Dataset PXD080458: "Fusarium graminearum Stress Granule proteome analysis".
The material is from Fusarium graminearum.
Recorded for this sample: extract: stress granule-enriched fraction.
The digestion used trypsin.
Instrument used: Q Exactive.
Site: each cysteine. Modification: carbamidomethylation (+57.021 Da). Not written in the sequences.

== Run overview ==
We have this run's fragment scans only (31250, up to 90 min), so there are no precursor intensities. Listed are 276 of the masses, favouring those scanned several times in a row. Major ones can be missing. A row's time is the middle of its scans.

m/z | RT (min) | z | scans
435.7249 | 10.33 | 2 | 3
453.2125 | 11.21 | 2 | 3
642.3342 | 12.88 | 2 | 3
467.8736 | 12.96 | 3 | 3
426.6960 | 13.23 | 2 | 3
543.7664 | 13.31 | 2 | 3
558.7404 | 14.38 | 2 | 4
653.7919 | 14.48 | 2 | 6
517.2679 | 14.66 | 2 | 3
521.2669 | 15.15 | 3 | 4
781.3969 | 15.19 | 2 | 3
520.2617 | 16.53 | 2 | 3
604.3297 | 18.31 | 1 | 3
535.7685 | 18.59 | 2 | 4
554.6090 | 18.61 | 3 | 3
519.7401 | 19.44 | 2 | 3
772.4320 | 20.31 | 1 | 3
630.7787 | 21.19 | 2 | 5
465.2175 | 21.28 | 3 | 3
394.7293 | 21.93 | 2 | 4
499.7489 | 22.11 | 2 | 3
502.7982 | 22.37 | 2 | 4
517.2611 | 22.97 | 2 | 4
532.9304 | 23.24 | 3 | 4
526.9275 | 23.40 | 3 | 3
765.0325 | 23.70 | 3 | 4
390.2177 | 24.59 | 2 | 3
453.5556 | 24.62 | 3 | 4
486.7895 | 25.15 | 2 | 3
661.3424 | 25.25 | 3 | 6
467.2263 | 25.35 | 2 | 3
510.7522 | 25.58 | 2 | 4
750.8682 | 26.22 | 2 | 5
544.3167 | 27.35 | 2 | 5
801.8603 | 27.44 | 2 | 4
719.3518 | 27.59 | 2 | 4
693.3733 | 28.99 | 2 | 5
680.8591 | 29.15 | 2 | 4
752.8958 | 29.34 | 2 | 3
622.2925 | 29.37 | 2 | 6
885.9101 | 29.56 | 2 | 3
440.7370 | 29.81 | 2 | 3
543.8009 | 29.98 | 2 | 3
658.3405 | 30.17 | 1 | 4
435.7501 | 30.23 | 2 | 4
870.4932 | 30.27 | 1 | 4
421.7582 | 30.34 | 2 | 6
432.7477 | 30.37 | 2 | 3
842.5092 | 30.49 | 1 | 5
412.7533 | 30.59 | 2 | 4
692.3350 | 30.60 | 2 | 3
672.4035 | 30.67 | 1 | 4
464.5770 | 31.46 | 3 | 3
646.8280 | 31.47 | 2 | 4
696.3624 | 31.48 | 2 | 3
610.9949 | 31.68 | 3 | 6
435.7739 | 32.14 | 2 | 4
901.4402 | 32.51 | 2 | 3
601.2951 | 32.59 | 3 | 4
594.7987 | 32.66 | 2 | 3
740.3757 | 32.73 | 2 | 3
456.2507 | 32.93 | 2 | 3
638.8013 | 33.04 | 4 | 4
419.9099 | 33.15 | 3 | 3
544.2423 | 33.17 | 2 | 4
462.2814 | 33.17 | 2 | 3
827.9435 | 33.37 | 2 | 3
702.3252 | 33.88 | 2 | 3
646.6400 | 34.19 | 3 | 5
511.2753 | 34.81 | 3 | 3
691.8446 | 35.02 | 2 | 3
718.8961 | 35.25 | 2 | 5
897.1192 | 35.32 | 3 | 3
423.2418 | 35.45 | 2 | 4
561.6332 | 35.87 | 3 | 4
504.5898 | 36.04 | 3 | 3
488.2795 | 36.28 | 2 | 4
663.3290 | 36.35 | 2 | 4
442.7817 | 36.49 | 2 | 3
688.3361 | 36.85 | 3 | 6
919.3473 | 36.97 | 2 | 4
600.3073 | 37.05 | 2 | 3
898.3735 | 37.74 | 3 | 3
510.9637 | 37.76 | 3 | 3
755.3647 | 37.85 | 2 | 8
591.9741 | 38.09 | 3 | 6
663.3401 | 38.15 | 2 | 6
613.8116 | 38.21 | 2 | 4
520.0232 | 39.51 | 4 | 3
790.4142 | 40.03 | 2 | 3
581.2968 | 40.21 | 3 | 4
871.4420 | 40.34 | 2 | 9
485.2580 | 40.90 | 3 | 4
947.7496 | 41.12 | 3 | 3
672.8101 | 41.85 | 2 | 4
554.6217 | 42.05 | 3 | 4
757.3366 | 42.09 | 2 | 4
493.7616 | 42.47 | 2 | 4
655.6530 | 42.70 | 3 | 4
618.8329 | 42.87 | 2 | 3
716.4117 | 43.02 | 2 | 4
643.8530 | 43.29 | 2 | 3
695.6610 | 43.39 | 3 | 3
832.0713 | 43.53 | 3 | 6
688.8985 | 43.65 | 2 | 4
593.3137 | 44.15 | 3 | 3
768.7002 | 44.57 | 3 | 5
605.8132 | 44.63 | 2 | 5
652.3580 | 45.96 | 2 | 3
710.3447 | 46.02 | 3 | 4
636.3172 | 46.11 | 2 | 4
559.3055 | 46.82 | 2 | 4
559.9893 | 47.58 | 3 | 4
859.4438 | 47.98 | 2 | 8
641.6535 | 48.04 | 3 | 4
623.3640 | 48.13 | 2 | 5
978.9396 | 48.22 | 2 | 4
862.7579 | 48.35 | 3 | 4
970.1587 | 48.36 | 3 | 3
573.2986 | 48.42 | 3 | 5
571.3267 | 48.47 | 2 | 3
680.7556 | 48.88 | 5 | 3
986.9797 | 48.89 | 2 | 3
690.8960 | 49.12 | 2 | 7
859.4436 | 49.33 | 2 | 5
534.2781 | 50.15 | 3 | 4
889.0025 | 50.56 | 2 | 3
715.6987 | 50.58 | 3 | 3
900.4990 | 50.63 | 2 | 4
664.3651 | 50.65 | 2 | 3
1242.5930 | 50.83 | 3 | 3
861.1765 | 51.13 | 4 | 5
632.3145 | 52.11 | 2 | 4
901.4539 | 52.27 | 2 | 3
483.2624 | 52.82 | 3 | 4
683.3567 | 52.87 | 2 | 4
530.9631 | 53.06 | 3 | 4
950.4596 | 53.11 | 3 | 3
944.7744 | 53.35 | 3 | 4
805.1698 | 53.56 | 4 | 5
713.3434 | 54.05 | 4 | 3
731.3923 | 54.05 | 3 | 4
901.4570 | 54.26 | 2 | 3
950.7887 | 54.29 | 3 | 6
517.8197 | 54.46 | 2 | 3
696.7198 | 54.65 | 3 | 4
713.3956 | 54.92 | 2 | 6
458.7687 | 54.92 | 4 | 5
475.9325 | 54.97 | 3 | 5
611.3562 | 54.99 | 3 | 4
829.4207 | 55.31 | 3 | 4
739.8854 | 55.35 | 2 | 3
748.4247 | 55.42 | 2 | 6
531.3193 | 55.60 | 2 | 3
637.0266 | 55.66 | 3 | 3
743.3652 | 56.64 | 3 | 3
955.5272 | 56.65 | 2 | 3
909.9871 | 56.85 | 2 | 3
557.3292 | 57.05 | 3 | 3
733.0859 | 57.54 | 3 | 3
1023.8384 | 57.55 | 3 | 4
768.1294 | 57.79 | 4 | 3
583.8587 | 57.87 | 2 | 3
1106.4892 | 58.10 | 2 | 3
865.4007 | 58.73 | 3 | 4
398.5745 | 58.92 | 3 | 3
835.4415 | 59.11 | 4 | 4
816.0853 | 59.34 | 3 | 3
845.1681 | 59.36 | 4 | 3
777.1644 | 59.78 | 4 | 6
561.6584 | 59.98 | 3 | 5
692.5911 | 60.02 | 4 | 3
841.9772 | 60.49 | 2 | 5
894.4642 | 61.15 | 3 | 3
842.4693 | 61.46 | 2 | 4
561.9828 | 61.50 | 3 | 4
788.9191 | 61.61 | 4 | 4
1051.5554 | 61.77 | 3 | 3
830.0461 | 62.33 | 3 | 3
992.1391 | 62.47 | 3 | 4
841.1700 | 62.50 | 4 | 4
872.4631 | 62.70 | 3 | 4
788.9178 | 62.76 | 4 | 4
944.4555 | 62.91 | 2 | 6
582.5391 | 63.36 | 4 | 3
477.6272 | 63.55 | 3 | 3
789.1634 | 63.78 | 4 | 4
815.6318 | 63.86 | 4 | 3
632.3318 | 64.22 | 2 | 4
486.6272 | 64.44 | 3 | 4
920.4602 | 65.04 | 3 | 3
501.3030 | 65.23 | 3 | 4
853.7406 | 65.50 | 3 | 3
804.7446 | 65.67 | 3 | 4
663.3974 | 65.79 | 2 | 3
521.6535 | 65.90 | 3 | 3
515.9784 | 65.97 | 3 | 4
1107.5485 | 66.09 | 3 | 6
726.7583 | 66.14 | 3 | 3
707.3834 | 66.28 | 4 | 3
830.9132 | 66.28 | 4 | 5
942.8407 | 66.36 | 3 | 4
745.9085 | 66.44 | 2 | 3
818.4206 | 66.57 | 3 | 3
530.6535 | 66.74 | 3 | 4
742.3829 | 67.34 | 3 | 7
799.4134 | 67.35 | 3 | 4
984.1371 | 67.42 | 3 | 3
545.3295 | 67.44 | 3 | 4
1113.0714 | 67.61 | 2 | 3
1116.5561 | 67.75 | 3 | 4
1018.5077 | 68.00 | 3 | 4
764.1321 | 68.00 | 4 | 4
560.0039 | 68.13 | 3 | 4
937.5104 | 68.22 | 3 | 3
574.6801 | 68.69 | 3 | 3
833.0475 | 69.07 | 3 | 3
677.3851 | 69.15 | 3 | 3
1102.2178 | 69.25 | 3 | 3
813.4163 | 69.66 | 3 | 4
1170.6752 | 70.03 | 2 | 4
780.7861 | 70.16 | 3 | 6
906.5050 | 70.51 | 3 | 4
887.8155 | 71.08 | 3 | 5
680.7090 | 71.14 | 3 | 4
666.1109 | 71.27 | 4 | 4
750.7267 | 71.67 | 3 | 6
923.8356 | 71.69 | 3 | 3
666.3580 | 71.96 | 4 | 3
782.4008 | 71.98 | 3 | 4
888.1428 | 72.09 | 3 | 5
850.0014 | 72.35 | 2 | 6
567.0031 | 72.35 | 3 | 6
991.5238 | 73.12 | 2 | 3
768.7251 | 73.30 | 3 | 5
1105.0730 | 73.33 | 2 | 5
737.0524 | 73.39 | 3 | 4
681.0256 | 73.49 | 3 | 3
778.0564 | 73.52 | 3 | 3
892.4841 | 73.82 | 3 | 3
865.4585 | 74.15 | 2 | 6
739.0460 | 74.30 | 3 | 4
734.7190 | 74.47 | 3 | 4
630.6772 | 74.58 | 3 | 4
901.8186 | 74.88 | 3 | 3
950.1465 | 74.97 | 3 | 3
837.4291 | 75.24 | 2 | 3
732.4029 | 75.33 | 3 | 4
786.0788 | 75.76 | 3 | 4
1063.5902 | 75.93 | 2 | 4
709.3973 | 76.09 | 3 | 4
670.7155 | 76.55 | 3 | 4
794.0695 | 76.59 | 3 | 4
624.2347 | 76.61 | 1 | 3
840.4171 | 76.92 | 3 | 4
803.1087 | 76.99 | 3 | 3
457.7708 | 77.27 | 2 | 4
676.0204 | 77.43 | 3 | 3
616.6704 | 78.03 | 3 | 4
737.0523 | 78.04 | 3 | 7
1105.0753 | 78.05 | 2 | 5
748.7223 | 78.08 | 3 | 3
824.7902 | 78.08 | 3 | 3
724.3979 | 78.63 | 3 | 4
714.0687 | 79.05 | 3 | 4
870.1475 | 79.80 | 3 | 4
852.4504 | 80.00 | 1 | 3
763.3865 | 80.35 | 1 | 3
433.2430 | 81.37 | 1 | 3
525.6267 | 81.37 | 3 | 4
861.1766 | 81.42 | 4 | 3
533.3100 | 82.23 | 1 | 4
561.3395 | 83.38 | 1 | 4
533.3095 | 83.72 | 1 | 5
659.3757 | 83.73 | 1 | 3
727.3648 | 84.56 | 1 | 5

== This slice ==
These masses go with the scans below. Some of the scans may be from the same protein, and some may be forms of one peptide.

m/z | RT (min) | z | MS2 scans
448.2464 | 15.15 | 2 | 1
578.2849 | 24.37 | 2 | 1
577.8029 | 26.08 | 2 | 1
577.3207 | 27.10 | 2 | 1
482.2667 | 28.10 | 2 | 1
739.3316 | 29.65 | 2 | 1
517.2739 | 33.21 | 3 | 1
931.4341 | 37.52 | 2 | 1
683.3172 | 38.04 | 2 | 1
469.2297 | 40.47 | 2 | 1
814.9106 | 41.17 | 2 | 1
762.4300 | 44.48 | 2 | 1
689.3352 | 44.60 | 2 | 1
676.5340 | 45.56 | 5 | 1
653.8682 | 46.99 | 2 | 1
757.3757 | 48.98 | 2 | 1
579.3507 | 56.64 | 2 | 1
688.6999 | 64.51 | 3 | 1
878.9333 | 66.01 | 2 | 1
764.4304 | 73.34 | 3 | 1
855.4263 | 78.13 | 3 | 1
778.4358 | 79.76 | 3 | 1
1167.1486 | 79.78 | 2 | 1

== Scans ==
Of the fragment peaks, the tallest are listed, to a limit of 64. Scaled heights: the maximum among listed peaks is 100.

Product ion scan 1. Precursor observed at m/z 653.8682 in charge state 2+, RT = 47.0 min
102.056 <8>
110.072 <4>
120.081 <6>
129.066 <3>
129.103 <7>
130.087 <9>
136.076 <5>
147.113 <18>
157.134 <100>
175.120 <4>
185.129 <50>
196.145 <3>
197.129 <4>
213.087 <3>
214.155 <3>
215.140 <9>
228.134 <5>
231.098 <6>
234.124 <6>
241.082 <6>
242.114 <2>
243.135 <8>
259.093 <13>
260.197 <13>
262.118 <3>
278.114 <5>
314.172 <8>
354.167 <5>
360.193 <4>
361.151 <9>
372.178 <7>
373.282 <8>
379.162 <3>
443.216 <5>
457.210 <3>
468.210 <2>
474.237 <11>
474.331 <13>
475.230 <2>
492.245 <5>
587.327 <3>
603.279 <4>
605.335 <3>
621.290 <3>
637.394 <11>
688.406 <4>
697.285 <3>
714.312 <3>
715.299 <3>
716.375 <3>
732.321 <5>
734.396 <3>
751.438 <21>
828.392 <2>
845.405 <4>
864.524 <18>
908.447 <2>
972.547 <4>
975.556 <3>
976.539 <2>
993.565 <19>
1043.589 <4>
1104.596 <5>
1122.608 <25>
ID: ALEELNYTIIK (prob. 99%)
Source protein: Polyadenylate-binding protein (FUG_LOCUS728, A0A2H3G547, Gibberella zeae)
Peaks accounted for: 157.13: a2; 185.13: b2; 1122.61: y9; 751.44: y6; 993.57: y8; 864.52: y7; 147.11: y1; 259.09: int. EE; 260.20: y2; 474.33: y4; 637.39: y5; 361.15: int. NYT-H2O; 215.14: int. TI; 130.09: y1-NH3; 314.17: b3; 373.28: y3; 102.06: imm(E); 243.14: int. LE; 129.10: y1-H2O; 372.18: int. LEE; 241.08: int. EE-H2O; 231.10: int. EE-CO; 492.25: int. LNYT; 228.13: int. LN; 443.22: b4; 278.11: int. NY; 136.08: imm(Y); 354.17: int. LEE-H2O; 1104.60: y9-H2O; 197.13: int. TI-H2O; 379.16: int. NYT; 975.56: y8-H2O; 976.54: y8-NH3

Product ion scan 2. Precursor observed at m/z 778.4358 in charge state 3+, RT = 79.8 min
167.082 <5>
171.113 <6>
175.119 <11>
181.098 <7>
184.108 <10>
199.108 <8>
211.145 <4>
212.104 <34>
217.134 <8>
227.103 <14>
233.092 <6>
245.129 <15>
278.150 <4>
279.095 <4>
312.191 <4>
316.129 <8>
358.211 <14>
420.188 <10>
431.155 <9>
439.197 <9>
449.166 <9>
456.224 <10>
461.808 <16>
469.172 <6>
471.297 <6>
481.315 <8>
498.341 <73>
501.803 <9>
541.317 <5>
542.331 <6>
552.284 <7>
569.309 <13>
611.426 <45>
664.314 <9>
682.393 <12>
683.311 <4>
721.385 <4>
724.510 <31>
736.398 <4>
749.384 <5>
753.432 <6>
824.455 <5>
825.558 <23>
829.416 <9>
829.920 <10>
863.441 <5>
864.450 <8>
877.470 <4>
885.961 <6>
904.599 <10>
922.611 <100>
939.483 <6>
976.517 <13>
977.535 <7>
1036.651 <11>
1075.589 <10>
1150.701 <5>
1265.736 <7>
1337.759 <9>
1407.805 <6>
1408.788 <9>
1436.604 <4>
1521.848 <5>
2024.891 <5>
ID: (+42.01)-TTPNPFLLAADNNPTLLPLLR (prob. 99%)
Source protein: Uncharacterized protein (MDCFG202_LOCUS305455, A0A2H3G6D8, Gibberella zeae)
Peaks accounted for: 922.61: y8; 498.34: y4; 611.43: y5; 212.10: int. PN; 724.51: y6; 825.56: y7; 461.81: y8++; 245.13: int. PF; 358.21: int. PFL; 227.10: b2-H2O; 569.31: int. PNPFL; 682.39: int. PNPFLL; 175.12: y1; 1036.65: y9; 456.22: int. PNPF; 184.11: int. PN-CO; 904.60: y8-H2O; 199.11: int. TP; 217.13: int. PF-CO; 481.32: y4-NH3; 181.10: int. TP-H2O; 1265.74: y11; 471.30: int. PFLL; 1407.81: y13; 171.11: int. TP-CO; 542.33: int. PFLLA; 1150.70: y10; 312.19: int. PTL; 211.15: int. LP; 683.31: b6-NH3

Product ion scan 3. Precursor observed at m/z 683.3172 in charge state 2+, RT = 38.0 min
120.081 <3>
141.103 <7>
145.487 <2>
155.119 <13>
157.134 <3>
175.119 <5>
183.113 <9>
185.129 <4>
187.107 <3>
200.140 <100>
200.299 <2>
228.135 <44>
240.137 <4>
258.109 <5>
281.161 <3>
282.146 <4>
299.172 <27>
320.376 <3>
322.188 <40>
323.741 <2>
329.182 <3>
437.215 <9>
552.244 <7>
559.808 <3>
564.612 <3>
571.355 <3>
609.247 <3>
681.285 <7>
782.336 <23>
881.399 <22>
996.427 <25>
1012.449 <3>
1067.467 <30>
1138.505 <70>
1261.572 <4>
ID: NIAADVTEDDFR (prob. 99%)
Source protein: Polyadenylate-binding protein (FUG_LOCUS728, A0A2H3G547, Gibberella zeae)
Peaks accounted for: 200.14: a2; 1138.51: y10; 228.14: b2; 322.19: y2; 1067.47: y9; 299.17: b3; 996.43: y8; 782.34: y6; 881.40: y7; 437.22: y3; 552.24: y4; 681.29: y5; 175.12: y1; 258.11: int. AAD; 282.15: b3-NH3; 185.13: int. IA; 120.08: imm(F); 281.16: b3-H2O; 157.13: int. IA-CO

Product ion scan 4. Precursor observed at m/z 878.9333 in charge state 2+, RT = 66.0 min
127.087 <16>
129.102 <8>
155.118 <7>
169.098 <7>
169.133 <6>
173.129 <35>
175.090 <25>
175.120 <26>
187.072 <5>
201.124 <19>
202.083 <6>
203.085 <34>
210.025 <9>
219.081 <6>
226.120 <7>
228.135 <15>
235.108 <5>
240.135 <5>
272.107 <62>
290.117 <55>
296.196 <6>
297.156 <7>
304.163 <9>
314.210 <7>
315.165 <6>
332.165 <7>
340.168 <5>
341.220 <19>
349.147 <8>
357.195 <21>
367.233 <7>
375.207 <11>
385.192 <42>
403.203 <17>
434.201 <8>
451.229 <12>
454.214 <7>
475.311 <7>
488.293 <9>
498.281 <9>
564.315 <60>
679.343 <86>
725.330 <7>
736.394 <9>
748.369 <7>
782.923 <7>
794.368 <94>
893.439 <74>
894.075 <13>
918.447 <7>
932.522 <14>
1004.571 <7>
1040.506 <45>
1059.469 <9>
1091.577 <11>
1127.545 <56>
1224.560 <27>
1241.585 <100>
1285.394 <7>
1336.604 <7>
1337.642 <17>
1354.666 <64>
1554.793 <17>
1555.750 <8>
ID: AMSILNSFVNDIFER picked at isotope +1 (prob. 85%)
Source protein: Histone H2B (HTB1, Q4HTT2, Gibberella zeae)
Peaks accounted for: 679.34: y5; 272.11: b3-H2O; 564.32: y4; 290.12: b3; 385.19: b4-H2O; 203.09: b2; 175.12: y1; 175.09: a2; 341.22: int. ILN; 403.20: b4; 451.23: y3; 375.21: a4; 498.28: b5-H2O; 304.16: y2; 434.20: y3-NH3; 332.17: int. MSI; 297.16: int. LNS-H2O; 314.21: int. SIL; 315.17: int. LNS; 296.20: int. SIL-H2O

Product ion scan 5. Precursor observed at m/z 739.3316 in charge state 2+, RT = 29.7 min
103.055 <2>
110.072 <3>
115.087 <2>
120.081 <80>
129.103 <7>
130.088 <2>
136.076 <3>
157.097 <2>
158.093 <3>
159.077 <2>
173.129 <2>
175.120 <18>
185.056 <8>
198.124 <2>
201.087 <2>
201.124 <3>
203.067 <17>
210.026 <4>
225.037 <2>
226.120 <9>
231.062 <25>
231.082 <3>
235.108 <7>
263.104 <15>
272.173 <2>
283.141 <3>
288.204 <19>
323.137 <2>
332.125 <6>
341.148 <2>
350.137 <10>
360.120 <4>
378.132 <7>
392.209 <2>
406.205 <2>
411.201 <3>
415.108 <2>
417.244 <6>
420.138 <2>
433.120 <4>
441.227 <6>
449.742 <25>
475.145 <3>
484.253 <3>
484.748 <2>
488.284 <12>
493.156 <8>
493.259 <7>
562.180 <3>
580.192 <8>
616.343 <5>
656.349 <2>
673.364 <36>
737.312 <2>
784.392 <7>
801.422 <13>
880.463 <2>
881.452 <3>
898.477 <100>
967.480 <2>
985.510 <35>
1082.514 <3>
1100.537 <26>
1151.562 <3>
ID: DDFDSPQGQAELR (prob. 99%)
Source protein: Uncharacterized protein (MDCFG202_LOCUS305455, A0A2H3G6D8, Gibberella zeae)
Peaks accounted for: 898.48: y8; 120.08: imm(F); 673.36: y6; 985.51: y9; 1100.54: y10; 231.06: b2; 449.74: y8++; 288.20: y2; 175.12: y1; 203.07: a2; 263.10: int. DF; 801.42: y7; 488.28: y4; 350.14: a3; 226.12: int. PQ; 493.16: b4; 580.19: b5; 378.13: b3; 784.39: y7-NH3; 493.26: y9++; 235.11: int. DF-CO; 441.23: y8-NH3++; 417.24: y3; 616.34: y5; 360.12: b3-H2O; 562.18: b5-H2O; 881.45: y8-NH3; 484.25: y9-H2O++; 475.15: b4-H2O; 283.14: int. PQG; 158.09: y1-NH3; 411.20: int. PQGQ; 392.21: y7-H2O++; 880.46: y8-H2O; 198.12: int. PQ-CO; 201.09: int. AE; 484.75: y9-NH3++

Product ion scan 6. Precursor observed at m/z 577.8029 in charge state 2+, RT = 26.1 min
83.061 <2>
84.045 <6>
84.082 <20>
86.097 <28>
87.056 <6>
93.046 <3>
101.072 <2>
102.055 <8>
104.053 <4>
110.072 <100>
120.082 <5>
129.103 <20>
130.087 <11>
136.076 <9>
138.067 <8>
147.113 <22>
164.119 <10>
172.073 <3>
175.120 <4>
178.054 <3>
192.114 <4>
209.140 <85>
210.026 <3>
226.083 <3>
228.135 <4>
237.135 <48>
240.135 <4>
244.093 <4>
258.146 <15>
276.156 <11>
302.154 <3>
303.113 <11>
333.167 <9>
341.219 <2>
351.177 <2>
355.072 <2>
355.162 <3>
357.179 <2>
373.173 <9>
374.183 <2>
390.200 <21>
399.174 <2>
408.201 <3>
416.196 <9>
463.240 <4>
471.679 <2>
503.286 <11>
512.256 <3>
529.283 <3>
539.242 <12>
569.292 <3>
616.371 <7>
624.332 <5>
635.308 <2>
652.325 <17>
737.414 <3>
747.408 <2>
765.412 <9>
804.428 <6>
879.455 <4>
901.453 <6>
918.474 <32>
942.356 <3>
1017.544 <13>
ID: HVNGMLLNEK (prob. 99%)
Source protein: Polyadenylate-binding protein (FUG_LOCUS728, A0A2H3G547, Gibberella zeae)
Peaks accounted for: 110.07: imm(H); 209.14: a2; 237.14: b2; 918.47: y8; 86.10: imm(L/I); 147.11: y1; 390.20: y3; 129.10: y1-H2O; 84.08: imm(K-NH3); 652.33: b6; 258.15: y2-H2O; 1017.54: y9; 539.24: b5; 503.29: y4; 130.09: y1-NH3; 303.11: int. NGM; 276.16: y2; 333.17: b3-H2O; 765.41: b7; 416.20: int. NGML; 373.17: y3-NH3; 102.06: imm(E); 616.37: y5; 84.05: imm(E-H2O); 901.45: y8-NH3; 804.43: y7; 87.06: imm(N); 624.33: a6; 879.46: b8; 244.09: int. NE; 104.05: imm(M); 228.14: int. LN; 302.15: int. GML; 737.41: a7; 408.20: b4; 172.07: int. NG; 569.29: prec-NH3++; 226.08: int. NE-H2O; 747.41: y6; 357.18: int. LNE; 341.22: int. LLN; 351.18: b3

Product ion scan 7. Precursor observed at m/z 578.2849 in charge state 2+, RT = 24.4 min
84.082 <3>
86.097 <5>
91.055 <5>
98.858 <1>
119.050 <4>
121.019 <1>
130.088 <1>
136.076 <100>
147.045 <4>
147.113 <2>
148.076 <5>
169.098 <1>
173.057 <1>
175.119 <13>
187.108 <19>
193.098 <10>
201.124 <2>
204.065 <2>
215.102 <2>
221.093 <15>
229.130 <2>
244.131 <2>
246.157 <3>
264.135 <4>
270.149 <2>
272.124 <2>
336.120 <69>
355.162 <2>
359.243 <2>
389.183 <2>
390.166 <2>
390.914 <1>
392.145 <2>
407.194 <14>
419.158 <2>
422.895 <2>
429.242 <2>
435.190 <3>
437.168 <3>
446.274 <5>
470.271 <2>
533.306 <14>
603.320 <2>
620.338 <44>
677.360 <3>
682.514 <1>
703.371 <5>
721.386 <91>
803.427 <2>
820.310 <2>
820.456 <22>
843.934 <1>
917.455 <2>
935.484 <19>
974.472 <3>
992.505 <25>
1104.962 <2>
ID: YGDVTSSSLAR (prob. 99%)
Source protein: Polyadenylate-binding protein (FUG_LOCUS728, A0A2H3G547, Gibberella zeae)
Peaks accounted for: 136.08: imm(Y); 721.39: y7; 336.12: b3; 620.34: y6; 992.51: y10; 820.46: y8; 187.11: int. DV-CO; 935.48: y9; 221.09: b2; 533.31: y5; 407.19: a4; 175.12: y1; 193.10: a2; 446.27: y4; 703.37: y7-H2O; 86.10: imm(L/I); 246.16: y2; 435.19: b4; 229.13: y2-NH3; 215.10: int. DV; 359.24: y3; 803.43: y8-NH3; 272.12: int. GDV; 201.12: int. VT; 429.24: y4-NH3; 173.06: int. GD

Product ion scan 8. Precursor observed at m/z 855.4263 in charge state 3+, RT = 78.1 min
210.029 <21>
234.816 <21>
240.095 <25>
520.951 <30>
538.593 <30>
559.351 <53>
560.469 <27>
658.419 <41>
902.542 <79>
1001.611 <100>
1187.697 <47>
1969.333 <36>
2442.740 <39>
ID: AATAQDDICGDGTTSVVMLVGELLK (prob. 60%)
Source protein: T-complex protein 1 subunit zeta (FUG_LOCUS356304, A0A2H3FWM7, Gibberella zeae), if the peptide is right
Peaks accounted for: 1001.61: y9; 902.54: y8; 559.35: y5; 1187.70: y11; 658.42: y6

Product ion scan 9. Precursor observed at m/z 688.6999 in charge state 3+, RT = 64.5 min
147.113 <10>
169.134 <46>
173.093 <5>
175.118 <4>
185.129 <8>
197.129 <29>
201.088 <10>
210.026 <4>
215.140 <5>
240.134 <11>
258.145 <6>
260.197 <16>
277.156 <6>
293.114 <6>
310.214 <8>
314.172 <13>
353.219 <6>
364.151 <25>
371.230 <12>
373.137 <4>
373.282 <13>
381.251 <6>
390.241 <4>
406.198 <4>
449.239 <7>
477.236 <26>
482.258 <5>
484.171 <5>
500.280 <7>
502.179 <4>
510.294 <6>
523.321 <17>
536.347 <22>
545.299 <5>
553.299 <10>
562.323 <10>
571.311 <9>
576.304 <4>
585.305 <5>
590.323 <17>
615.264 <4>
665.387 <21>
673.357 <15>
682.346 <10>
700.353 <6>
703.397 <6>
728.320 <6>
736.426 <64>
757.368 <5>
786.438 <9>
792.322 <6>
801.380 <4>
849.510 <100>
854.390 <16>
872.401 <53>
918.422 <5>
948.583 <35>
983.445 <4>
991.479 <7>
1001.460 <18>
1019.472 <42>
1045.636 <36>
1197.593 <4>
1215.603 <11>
ID: EKIEAEGDFPVIAEYLLK (prob. 99%)
Source protein: Uncharacterized protein (MDCFG202_LOCUS305455, A0A2H3G6D8, Gibberella zeae)
Peaks accounted for: 849.51: y7; 736.43: y6; 872.40: b8; 169.13: int. PV-CO; 1019.47: b9; 1045.64: y9; 948.58: y8; 197.13: int. PV; 477.24: int. IAEY; 364.15: int. AEY; 536.35: y4; 665.39: y5; 1001.46: b9-H2O; 523.32: y9++; 260.20: y2; 854.39: b8-H2O; 673.36: int. PVIAEY; 314.17: int. IEA; 373.28: y3; 371.23: b3; 1215.60: b11; 240.13: b2-H2O; 553.30: b5-H2O; 147.11: y1; 682.35: b6-H2O; 201.09: int. EA; 571.31: b5; 310.21: int. PVI; 185.13: int. IA; 991.48: a9; 277.16: b5-H2O++; 700.35: b6; 510.29: int. PVIAE; 293.11: int. EY; 353.22: b3-H2O; 381.25: int. PVIA; 258.15: b2; 482.26: b4-H2O; 757.37: b7; 173.09: int. EA-CO; 406.20: int. EYL; 373.14: int. AEGD; 390.24: int. YLL; 1197.59: b11-H2O

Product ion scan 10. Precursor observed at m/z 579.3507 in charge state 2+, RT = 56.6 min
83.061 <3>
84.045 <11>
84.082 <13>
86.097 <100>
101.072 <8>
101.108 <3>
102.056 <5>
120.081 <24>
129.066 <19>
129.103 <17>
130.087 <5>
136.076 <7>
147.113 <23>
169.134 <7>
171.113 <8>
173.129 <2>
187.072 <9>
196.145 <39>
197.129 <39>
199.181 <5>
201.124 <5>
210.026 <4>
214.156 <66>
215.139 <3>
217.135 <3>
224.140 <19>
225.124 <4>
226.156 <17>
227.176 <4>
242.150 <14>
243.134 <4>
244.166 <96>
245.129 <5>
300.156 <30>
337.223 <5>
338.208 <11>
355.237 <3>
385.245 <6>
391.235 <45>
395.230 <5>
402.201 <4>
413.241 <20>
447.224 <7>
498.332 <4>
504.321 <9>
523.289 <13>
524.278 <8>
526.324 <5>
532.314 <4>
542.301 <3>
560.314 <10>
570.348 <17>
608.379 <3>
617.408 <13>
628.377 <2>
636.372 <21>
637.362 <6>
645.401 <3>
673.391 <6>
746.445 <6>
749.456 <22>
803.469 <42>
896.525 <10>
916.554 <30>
ID: QILGELIFPK (prob. 99%)
Source protein: Polyadenylate-binding protein (FUG_LOCUS728, A0A2H3G547, Gibberella zeae)
Peaks accounted for: 86.10: imm(L/I); 244.17: y2; 214.16: a2; 391.24: y3; 803.47: y7; 300.16: int. LGE; 916.55: y8; 120.08: imm(F); 147.11: y1; 749.46: b7-H2O; 636.37: b6-H2O; 413.24: int. ILGE; 224.14: b2-H2O; 570.35: prec-H2O++; 129.10: y1-H2O; 226.16: y2-H2O; 242.15: b2; 84.08: imm(K-NH3); 523.29: b5-H2O; 617.41: y5; 84.05: imm(E-H2O); 338.21: b3-NH3; 896.53: b8-H2O; 504.32: y4; 187.07: int. GE; 171.11: int. LG; 101.07: a1; 524.28: b5-NH3; 637.36: b6-NH3; 746.45: y6; 395.23: b4-NH3; 130.09: y1-NH3; 245.13: int. FP; 337.22: b3-H2O; 199.18: int. IL-CO; 102.06: imm(E); 225.12: b2-NH3; 243.13: int. EL; 227.18: int. IL; 101.11: imm(K); 355.24: b3; 215.14: int. EL-CO; 217.14: int. FP-CO

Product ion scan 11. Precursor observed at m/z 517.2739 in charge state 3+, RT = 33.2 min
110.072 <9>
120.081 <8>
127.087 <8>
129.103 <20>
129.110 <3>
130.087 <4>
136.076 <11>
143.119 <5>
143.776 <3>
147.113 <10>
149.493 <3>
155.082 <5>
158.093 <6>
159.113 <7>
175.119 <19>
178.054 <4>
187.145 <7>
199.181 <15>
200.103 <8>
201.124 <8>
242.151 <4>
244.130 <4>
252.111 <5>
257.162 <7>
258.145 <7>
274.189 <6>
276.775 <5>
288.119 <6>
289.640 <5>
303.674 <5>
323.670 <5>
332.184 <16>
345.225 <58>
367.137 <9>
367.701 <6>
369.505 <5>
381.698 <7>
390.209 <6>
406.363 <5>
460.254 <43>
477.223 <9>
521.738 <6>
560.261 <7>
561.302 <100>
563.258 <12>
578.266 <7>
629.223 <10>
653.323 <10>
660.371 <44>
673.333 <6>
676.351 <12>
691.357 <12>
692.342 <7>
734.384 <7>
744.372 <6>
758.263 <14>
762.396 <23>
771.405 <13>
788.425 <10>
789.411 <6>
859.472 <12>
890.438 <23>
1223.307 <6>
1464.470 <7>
ID: GPNAHTIAQVTDAVR (prob. 99%)
Source protein: T-complex protein 1 subunit zeta (FUG_LOCUS356304, A0A2H3FWM7, Gibberella zeae)
Peaks accounted for: 561.30: y5; 345.23: y3; 660.37: y6; 460.25: y4; 762.40: b8; 890.44: b9; 175.12: y1; 771.41: y7-NH3; 859.47: y8; 691.36: b7; 788.43: y7; 477.22: b5; 110.07: imm(H); 200.10: int. AQ; 201.12: int. VT; 127.09: a2; 578.27: b6; 560.26: b6-H2O; 257.16: y2-NH3; 381.70: b8++; 744.37: b8-H2O; 673.33: b7-H2O; 274.19: y2; 158.09: y1-NH3; 288.12: int. TDA; 155.08: b2; 289.64: b6++

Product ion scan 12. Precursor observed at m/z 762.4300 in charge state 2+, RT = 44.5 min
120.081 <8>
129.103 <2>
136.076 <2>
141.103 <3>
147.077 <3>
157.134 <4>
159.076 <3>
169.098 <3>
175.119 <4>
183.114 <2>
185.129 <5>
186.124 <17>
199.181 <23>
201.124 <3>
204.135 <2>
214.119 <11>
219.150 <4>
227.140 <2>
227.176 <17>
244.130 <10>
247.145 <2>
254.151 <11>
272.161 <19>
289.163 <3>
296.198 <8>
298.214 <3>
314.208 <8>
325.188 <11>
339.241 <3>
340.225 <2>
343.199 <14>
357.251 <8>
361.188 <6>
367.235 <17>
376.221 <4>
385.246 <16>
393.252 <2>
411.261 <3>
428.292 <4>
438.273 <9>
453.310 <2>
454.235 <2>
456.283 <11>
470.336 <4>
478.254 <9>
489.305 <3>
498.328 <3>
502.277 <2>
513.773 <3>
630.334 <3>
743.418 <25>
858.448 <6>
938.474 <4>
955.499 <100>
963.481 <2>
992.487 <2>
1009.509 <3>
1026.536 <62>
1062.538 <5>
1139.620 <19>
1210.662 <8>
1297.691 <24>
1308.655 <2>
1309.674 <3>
ID: ILSAIAPDLQNVNR (prob. 99%)
Source protein: Translin-associated protein X (FUG_LOCUS392099, A0A4E9EC44, Gibberella zeae)
Peaks accounted for: 955.50: y8; 1026.54: y9; 743.42: y6; 1297.69: y12; 199.18: a2; 1139.62: y10; 272.16: int. LSA; 227.18: b2; 367.24: b4-H2O; 186.12: int. NV-CO; 385.25: b4; 343.20: int. SAIA; 214.12: int. NV; 254.15: int. LSA-H2O; 478.25: y8++; 314.21: b3; 296.20: b3-H2O; 1210.66: y11; 357.25: a4; 858.45: y7; 185.13: int. AI; 938.47: y8-NH3; 470.34: a5; 175.12: y1; 157.13: int. AI-CO; 159.08: int. SA; 141.10: int. AP-CO; 513.77: y9++; 201.12: int. LS; 289.16: y2; 1009.51: y9-NH3; 169.10: int. AP; 630.33: y5; 498.33: b5; 183.11: int. LS-H2O; 502.28: y4

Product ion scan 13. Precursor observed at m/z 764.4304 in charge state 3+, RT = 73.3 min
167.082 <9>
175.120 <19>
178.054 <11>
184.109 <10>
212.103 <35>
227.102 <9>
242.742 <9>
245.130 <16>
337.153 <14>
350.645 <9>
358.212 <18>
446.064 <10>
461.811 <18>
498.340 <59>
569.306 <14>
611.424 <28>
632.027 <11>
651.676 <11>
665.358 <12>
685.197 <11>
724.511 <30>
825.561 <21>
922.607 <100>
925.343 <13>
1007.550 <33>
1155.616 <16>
Relative to scan 2, the neutral mass is about 42.02 Da lighter. Shared peaks include scan 2's y1, y4, y5, y6, y7, y8 and y8++.
ID: TTPNPFLLAADNNPTLLPLLR (prob. 90%)
Source protein: Uncharacterized protein (MDCFG202_LOCUS305455, A0A2H3G6D8, Gibberella zeae)
Peaks accounted for: 922.61: y8; 498.34: y4; 212.10: int. PN; 724.51: y6; 611.42: y5; 825.56: y7; 175.12: y1; 358.21: int. PFL; 461.81: y8++; 245.13: int. PF; 569.31: int. PNPFL; 184.11: int. PN-CO

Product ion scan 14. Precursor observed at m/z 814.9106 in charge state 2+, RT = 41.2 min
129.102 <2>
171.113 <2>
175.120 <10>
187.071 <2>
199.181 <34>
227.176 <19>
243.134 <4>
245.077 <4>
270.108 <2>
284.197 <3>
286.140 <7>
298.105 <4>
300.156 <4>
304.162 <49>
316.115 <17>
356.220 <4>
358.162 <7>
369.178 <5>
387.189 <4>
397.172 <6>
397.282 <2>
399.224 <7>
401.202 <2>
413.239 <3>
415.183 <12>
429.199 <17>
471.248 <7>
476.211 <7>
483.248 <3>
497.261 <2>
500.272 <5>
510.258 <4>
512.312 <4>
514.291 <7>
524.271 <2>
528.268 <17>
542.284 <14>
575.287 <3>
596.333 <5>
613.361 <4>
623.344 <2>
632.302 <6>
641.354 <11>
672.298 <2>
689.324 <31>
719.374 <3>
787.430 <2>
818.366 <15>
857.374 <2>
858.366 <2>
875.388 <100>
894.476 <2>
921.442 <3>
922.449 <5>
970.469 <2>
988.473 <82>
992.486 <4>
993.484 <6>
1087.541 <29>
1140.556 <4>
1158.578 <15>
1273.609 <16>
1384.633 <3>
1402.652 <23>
ID: LIEDAVLGEGGVGDER (prob. 99%)
Source protein: Uncharacterized protein (MDCFG202_LOCUS305455, A0A2H3G6D8, Gibberella zeae)
Peaks accounted for: 875.39: y9; 988.47: y10; 304.16: y2; 199.18: a2; 689.32: y7; 1087.54: y11; 1402.65: y14; 227.18: b2; 429.20: int. IEDA; 316.12: int. EDA; 1273.61: y13; 1158.58: y12; 818.37: y8; 542.28: b5; 415.18: int. EDAV; 641.35: b6; 175.12: y1; 476.21: y4; 286.14: int. DAV; 358.16: int. IED; 471.25: b4; 399.22: int. DAVL; 514.29: a5; 632.30: y6; 298.11: int. EDA-H2O; 613.36: a6; 245.08: int. ED; 243.13: int. IE; 300.16: int. LGE; 356.22: b3; 284.20: int. AVL; 1384.63: y14-H2O; 187.07: int. DA; 858.37: y9-NH3; 857.37: y9-H2O; 524.27: b5-H2O; 970.47: y10-H2O; 623.34: b6-H2O; 171.11: int. AV; 672.30: y7-NH3

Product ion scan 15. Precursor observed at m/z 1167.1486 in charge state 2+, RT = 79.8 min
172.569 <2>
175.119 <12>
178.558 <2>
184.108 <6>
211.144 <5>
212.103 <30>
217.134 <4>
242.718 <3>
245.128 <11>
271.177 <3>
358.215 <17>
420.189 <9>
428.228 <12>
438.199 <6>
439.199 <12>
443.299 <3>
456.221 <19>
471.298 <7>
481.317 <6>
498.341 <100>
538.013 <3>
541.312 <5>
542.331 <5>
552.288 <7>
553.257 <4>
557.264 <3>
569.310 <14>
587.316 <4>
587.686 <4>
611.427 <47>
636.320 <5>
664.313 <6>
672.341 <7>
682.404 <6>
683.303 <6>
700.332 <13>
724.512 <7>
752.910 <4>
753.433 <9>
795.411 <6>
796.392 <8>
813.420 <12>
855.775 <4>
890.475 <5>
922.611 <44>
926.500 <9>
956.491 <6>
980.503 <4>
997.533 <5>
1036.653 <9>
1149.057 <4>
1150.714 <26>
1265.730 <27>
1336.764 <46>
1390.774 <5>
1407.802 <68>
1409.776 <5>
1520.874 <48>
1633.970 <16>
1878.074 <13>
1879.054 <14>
The same neutral mass as scan 2, in a different charge state and at about the same time. Shared peaks include scan 2's y1, y4, y5, y6, y8, y9, y11 and y13.
ID: (+42.01)-TTPNPFLLAADNNPTLLPLLR (prob. 99%)
Source protein: Uncharacterized protein (MDCFG202_LOCUS305455, A0A2H3G6D8, Gibberella zeae)
Peaks accounted for: 498.34: y4; 1407.80: y13; 1520.87: y14; 611.43: y5; 1336.76: y12; 922.61: y8; 212.10: int. PN; 1265.73: y11; 358.22: int. PFL; 1633.97: y15; 569.31: int. PNPFL; 700.33: b6; 1878.07: y17; 813.42: b7; 175.12: y1; 245.13: int. PF; 926.50: b8; 1036.65: y9; 796.39: b7-NH3; 471.30: int. PFLL; 672.34: a6; 724.51: y6; 184.11: int. PN-CO; 795.41: b7-H2O; 481.32: y4-NH3; 438.20: b4-H2O; 683.30: b6-NH3; 997.53: b9; 1390.77: y13-NH3; 542.33: int. PFLLA; 211.14: int. LP; 553.26: b5; 217.13: int. PF-CO; 980.50: b9-NH3; 271.18: y2-NH3

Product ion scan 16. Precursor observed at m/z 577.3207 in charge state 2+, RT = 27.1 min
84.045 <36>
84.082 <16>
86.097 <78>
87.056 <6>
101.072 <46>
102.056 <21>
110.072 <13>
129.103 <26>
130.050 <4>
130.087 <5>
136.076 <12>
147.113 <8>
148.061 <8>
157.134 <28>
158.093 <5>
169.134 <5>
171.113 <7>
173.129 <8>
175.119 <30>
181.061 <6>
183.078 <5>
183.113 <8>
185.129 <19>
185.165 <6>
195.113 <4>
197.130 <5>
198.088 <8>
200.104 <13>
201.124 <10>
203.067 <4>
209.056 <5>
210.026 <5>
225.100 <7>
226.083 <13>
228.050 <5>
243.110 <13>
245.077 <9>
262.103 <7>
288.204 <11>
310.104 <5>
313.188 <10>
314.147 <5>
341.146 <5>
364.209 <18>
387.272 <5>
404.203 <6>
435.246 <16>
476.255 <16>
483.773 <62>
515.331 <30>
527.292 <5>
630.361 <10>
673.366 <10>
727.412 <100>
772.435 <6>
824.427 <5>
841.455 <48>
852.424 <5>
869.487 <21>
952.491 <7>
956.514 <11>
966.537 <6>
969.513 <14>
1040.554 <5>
ID: LAQNPDQVIR (prob. 99%)
Source protein: T-complex protein 1 subunit zeta (FUG_LOCUS356304, A0A2H3FWM7, Gibberella zeae)
Peaks accounted for: 727.41: y6; 86.10: imm(L/I); 841.46: y7; 101.07: imm(Q); 84.05: imm(Q-NH3); 175.12: y1; 515.33: y4; 157.13: a2; 185.13: b2; 364.21: y6++; 476.26: y8-H2O++; 969.51: y8; 200.10: int. AQ; 243.11: int. QN; 288.20: y2; 313.19: b3; 630.36: y5; 952.49: y8-NH3; 87.06: imm(N); 314.15: int. AQN; 1040.55: y9; 824.43: y7-NH3; 387.27: y3; 341.15: int. PDQ; 158.09: y1-NH3

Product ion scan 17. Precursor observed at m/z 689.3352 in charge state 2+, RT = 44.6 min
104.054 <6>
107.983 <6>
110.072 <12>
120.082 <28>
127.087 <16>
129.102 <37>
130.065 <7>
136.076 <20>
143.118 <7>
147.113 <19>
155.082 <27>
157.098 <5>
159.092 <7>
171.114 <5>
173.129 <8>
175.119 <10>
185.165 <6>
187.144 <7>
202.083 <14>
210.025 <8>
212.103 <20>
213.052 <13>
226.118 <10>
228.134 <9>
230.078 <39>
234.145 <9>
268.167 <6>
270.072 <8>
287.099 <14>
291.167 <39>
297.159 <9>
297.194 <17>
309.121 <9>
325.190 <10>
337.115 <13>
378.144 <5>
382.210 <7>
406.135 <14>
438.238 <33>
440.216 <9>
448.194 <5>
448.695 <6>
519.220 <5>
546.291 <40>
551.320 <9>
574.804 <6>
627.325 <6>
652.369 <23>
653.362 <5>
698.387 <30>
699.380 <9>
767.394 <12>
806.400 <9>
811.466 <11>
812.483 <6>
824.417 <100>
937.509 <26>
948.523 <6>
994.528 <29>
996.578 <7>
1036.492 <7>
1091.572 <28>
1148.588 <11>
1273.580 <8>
ID: NDGPGLGDTLFGSK (prob. 99%)
Source protein: T-complex protein 1 subunit zeta (FUG_LOCUS356304, A0A2H3FWM7, Gibberella zeae)
Peaks accounted for: 824.42: y8; 546.29: y11++; 230.08: b2; 291.17: y3; 129.10: y1-H2O; 438.24: y4; 994.53: y10; 1091.57: y11; 120.08: imm(F); 155.08: int. GP; 937.51: y9; 652.37: y6; 212.10: int. GPG; 147.11: y1; 127.09: int. GP-CO; 287.10: b3; 202.08: a2; 213.05: b2-NH3; 767.39: y7; 1148.59: y12; 325.19: int. GPGL; 234.15: y2; 228.13: int. GLG; 551.32: y5; 806.40: y8-H2O; 440.22: int. PGLGD; 270.07: b3-NH3; 143.12: int. GL-CO; 574.80: y12++; 268.17: int. PGL; 171.11: int. GL

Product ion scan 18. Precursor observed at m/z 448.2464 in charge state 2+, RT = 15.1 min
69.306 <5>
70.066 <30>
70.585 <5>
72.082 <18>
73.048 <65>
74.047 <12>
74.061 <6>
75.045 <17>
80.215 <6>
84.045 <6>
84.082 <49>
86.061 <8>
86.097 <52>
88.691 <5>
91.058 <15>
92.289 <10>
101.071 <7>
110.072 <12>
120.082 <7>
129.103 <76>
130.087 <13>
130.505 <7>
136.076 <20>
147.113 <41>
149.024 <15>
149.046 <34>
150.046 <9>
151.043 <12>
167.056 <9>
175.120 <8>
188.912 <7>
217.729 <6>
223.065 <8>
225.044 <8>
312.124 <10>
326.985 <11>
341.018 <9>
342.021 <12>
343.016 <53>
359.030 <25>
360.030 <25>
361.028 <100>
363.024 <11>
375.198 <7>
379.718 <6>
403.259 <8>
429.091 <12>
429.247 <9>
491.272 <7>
ID: no reliable match

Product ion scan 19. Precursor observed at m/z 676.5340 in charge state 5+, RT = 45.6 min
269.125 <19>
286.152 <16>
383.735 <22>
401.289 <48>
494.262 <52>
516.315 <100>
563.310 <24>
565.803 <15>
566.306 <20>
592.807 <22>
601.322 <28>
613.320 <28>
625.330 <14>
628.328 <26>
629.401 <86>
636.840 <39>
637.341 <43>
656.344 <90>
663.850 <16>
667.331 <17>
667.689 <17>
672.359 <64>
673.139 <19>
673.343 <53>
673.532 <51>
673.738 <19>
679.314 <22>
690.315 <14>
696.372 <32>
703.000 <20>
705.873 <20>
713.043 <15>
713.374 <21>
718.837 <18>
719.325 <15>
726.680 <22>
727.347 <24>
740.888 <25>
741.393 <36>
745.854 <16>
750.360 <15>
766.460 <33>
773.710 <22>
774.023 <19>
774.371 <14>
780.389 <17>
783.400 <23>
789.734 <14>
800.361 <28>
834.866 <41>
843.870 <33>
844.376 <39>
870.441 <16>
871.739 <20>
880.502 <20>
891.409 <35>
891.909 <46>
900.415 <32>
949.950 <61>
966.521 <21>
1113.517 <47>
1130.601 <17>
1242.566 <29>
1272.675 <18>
ID: ERPELASSQDEHGYSLVHAAASYNHLDLLR (prob. 99%)
Source protein: Uncharacterized protein (MDCFG202_LOCUS305455, A0A2H3G6D8, Gibberella zeae)
Peaks accounted for: 516.32: y4; 629.40: y5; 672.36: y12++; 949.95: b17++; 673.34: prec-NH3^5 isotope; 494.26: y13+++; 401.29: y3; 1113.52: b10; 891.91: b16-NH3++; 637.34: y11++ isotope; 834.87: b15-H2O++; 636.84: y11++; 844.38: b15++ isotope; 741.39: y13++ isotope; 891.41: b16-H2O++; 843.87: b15++; 766.46: y6; 900.42: b16++; 696.37: b6; 1242.57: b11; 800.36: b14++; 601.32: y10++; 628.33: y11-NH3++; 740.89: y13++; 783.40: b7; 383.74: y6++; 726.68: b20+++; 592.81: y10-NH3++; 713.37: y19+++ isotope; 871.74: b24+++; 566.31: y9++ isotope; 880.50: y7; 703.00: b19+++; 673.14: prec-NH3^5; 269.13: b2-NH3; 1272.68: y11; 1130.60: y9; 663.85: y12-NH3++; 870.44: b8; 286.15: b2; 565.80: y9++; 750.36: b21+++; 713.04: y19+++; 690.32: b12++; 625.33: b5

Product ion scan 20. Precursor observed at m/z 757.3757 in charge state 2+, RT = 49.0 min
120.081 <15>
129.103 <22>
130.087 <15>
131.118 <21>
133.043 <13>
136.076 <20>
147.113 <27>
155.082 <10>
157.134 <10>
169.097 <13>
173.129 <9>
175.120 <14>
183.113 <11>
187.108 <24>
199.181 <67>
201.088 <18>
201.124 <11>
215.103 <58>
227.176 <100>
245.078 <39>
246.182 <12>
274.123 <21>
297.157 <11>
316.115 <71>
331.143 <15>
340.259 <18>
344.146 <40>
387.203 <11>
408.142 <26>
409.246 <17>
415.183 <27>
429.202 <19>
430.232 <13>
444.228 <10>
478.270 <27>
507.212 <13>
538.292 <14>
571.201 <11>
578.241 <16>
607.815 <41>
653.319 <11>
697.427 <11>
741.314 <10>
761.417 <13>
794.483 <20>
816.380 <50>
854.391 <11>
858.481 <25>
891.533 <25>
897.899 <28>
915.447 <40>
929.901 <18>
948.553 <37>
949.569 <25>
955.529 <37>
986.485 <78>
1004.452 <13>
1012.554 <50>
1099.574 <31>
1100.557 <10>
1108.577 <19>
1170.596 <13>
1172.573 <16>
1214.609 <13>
ID: VDEALAVYDEYVK (prob. 99%)
Source protein: Polyadenylate-binding protein (FUG_LOCUS728, A0A2H3G547, Gibberella zeae)
Peaks accounted for: 986.49: y8; 316.12: int. DEA; 215.10: b2; 816.38: y6; 915.45: y7; 344.15: b3; 1099.57: y9; 415.18: b4; 147.11: y1; 408.14: int. YDE; 187.11: a2; 129.10: y1-H2O; 136.08: imm(Y); 429.20: int. DEAL; 409.25: y3; 130.09: y1-NH3; 538.29: y4; 507.21: int. VYDE; 246.18: y2; 571.20: int. YDEY; 653.32: y5

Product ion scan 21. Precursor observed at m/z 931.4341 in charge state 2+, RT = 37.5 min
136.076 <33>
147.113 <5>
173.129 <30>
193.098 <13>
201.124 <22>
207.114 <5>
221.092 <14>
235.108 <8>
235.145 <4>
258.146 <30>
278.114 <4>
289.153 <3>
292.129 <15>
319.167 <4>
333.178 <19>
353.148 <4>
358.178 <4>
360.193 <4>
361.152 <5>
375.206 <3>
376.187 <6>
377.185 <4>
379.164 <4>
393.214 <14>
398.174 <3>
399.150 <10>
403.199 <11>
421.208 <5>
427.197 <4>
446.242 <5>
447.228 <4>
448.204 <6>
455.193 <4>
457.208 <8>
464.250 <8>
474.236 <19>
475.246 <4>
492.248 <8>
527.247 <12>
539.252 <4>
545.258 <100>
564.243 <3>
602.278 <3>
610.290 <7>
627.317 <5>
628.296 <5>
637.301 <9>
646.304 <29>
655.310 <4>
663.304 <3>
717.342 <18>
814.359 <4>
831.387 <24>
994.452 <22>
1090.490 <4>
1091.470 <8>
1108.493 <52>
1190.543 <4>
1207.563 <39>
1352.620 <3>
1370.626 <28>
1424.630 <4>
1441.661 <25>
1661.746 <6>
ID: SLGYAYVNYNATPDGEK (prob. 99%)
Source protein: Polyadenylate-binding protein (FUG_LOCUS728, A0A2H3G547, Gibberella zeae)
Peaks accounted for: 545.26: y5; 1108.49: y10; 1207.56: y11; 136.08: imm(Y); 258.15: b3; 173.13: a2; 646.30: y6; 1370.63: y12; 1441.66: y13; 831.39: y8; 201.12: b2; 994.45: y9; 333.18: y3; 474.24: b5-H2O; 717.34: y7; 292.13: int. GYA; 221.09: int. GY; 393.21: a4; 193.10: int. GY-CO; 527.25: y5-H2O; 403.20: b4-H2O; 399.15: int. PDGE; 637.30: b6-H2O; 492.25: b5; 1091.47: y10-NH3; 235.11: int. YA; 464.25: a5; 1661.75: y15; 448.20: y4; 421.21: b4; 627.32: a6; 207.11: int. YA-CO; 628.30: y6-H2O; 147.11: y1; 278.11: int. NY; 814.36: y8-NH3; 455.19: int. GYAY; 1090.49: y10-H2O; 1190.54: y11-NH3; 1424.63: y13-NH3; 377.19: int. YVN; 655.31: b6; 1352.62: y12-H2O; 398.17: int. YAY

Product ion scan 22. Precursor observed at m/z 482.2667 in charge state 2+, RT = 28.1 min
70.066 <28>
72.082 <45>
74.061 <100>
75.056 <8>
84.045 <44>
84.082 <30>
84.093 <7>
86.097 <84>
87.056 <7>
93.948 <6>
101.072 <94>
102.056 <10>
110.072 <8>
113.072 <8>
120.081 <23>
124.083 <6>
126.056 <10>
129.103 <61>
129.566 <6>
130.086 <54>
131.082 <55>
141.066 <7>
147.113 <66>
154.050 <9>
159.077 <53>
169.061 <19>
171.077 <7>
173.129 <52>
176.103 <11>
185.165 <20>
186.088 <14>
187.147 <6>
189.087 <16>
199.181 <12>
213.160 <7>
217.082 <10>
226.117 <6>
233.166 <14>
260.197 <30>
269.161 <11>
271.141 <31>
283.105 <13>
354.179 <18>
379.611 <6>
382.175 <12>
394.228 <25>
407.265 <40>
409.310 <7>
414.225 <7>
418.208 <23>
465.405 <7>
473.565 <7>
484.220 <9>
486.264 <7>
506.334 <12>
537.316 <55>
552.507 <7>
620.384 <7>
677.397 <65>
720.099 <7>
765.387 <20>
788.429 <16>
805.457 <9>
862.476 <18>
ID: TGQGNVFIK (prob. 99%)
Source protein: Polyadenylate-binding protein (FUG_LOCUS728, A0A2H3G547, Gibberella zeae)
Peaks accounted for: 74.06: a1; 101.07: imm(Q); 86.10: imm(L/I); 147.11: y1; 677.40: y6; 129.10: y1-H2O; 131.08: a2; 130.09: y1-NH3; 159.08: b2; 72.08: imm(V); 84.05: imm(Q-NH3); 407.27: y3; 271.14: int. GNV; 260.20: y2; 84.08: imm(K-NH3); 418.21: int. GNVF; 120.08: imm(F); 862.48: y8; 788.43: y7-NH3; 186.09: int. GQ; 506.33: y4; 805.46: y7; 141.07: b2-H2O; 620.38: y5; 87.06: imm(N)

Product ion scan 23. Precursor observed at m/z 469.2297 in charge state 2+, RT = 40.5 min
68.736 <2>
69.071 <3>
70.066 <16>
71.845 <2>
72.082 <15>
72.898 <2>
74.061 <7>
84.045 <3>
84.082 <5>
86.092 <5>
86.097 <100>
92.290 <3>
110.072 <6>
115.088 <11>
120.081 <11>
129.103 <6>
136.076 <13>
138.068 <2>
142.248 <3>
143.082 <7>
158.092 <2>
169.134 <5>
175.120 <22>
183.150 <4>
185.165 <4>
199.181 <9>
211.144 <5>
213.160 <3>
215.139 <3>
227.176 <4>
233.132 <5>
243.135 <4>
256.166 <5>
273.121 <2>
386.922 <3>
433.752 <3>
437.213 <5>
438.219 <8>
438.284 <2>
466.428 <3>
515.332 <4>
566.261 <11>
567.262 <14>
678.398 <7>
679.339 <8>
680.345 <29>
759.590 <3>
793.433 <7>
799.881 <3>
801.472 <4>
ID: none found

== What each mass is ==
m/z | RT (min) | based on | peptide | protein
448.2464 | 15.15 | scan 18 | unlabelled | -
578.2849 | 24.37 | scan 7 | YGDVTSSSLAR | Polyadenylate-binding protein (A0A2H3G547)
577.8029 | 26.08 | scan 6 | HVNGMLLNEK | Polyadenylate-binding protein (A0A2H3G547)
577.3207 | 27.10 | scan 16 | LAQNPDQVIR | T-complex protein 1 subunit zeta (A0A2H3FWM7)
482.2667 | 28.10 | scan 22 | TGQGNVFIK | Polyadenylate-binding protein (A0A2H3G547)
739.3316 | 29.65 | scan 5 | DDFDSPQGQAELR | Uncharacterized protein (A0A2H3G6D8)
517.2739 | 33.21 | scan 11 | GPNAHTIAQVTDAVR | T-complex protein 1 subunit zeta (A0A2H3FWM7)
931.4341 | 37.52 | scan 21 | SLGYAYVNYNATPDGEK | Polyadenylate-binding protein (A0A2H3G547)
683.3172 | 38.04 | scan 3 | NIAADVTEDDFR | Polyadenylate-binding protein (A0A2H3G547)
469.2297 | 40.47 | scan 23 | unlabelled | -
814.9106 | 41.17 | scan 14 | LIEDAVLGEGGVGDER | Uncharacterized protein (A0A2H3G6D8)
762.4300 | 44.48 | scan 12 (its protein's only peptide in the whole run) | ILSAIAPDLQNVNR | Translin-associated protein X (A0A4E9EC44) (rests on one peptide)
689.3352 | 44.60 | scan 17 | NDGPGLGDTLFGSK | T-complex protein 1 subunit zeta (A0A2H3FWM7)
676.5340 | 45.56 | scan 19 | ERPELASSQDEHGYSLVHAAASYNHLDLLR | Uncharacterized protein (A0A2H3G6D8)
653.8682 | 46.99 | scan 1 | ALEELNYTIIK | Polyadenylate-binding protein (A0A2H3G547)
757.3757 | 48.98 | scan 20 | VDEALAVYDEYVK | Polyadenylate-binding protein (A0A2H3G547)
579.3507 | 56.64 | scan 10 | QILGELIFPK | Polyadenylate-binding protein (A0A2H3G547)
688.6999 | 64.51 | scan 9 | EKIEAEGDFPVIAEYLLK | Uncharacterized protein (A0A2H3G6D8)
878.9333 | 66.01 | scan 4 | AMSILNSFVNDIFER picked at isotope +1 | HTB1
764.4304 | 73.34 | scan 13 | TTPNPFLLAADNNPTLLPLLR | Uncharacterized protein (A0A2H3G6D8)
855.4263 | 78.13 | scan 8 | AATAQDDICGDGTTSVVMLVGELLK (uncertain) | T-complex protein 1 subunit zeta (A0A2H3FWM7), if the peptide is right
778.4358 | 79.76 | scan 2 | (+42.01)-TTPNPFLLAADNNPTLLPLLR | Uncharacterized protein (A0A2H3G6D8)
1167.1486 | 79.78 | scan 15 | (+42.01)-TTPNPFLLAADNNPTLLPLLR | Uncharacterized protein (A0A2H3G6D8)

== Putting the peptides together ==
- Scans 1, 3, 6, 7, 10, 20, 21 and 22: 8 peptides of Polyadenylate-binding protein (FUG_LOCUS728, A0A2H3G547, Gibberella zeae). These scans cover residues 99-126, 144-152, 206-215, 246-257, 263-273, 673-682 and 720-732 of its 749 residues.
- Scans 2, 5, 9, 13, 14, 15 and 19: 5 peptides of Uncharacterized protein (MDCFG202_LOCUS305455, A0A2H3G6D8, Gibberella zeae). These scans cover residues 2-52, 105-122, 182-194 and 196-211 of its 218 residues.
- Scans 11, 16 and 17: 3 peptides of T-complex protein 1 subunit zeta (FUG_LOCUS356304, A0A2H3FWM7, Gibberella zeae). These scans cover residues 379-393, 673-686 and 839-848 of its 949 residues. Scan 8 may belong here too.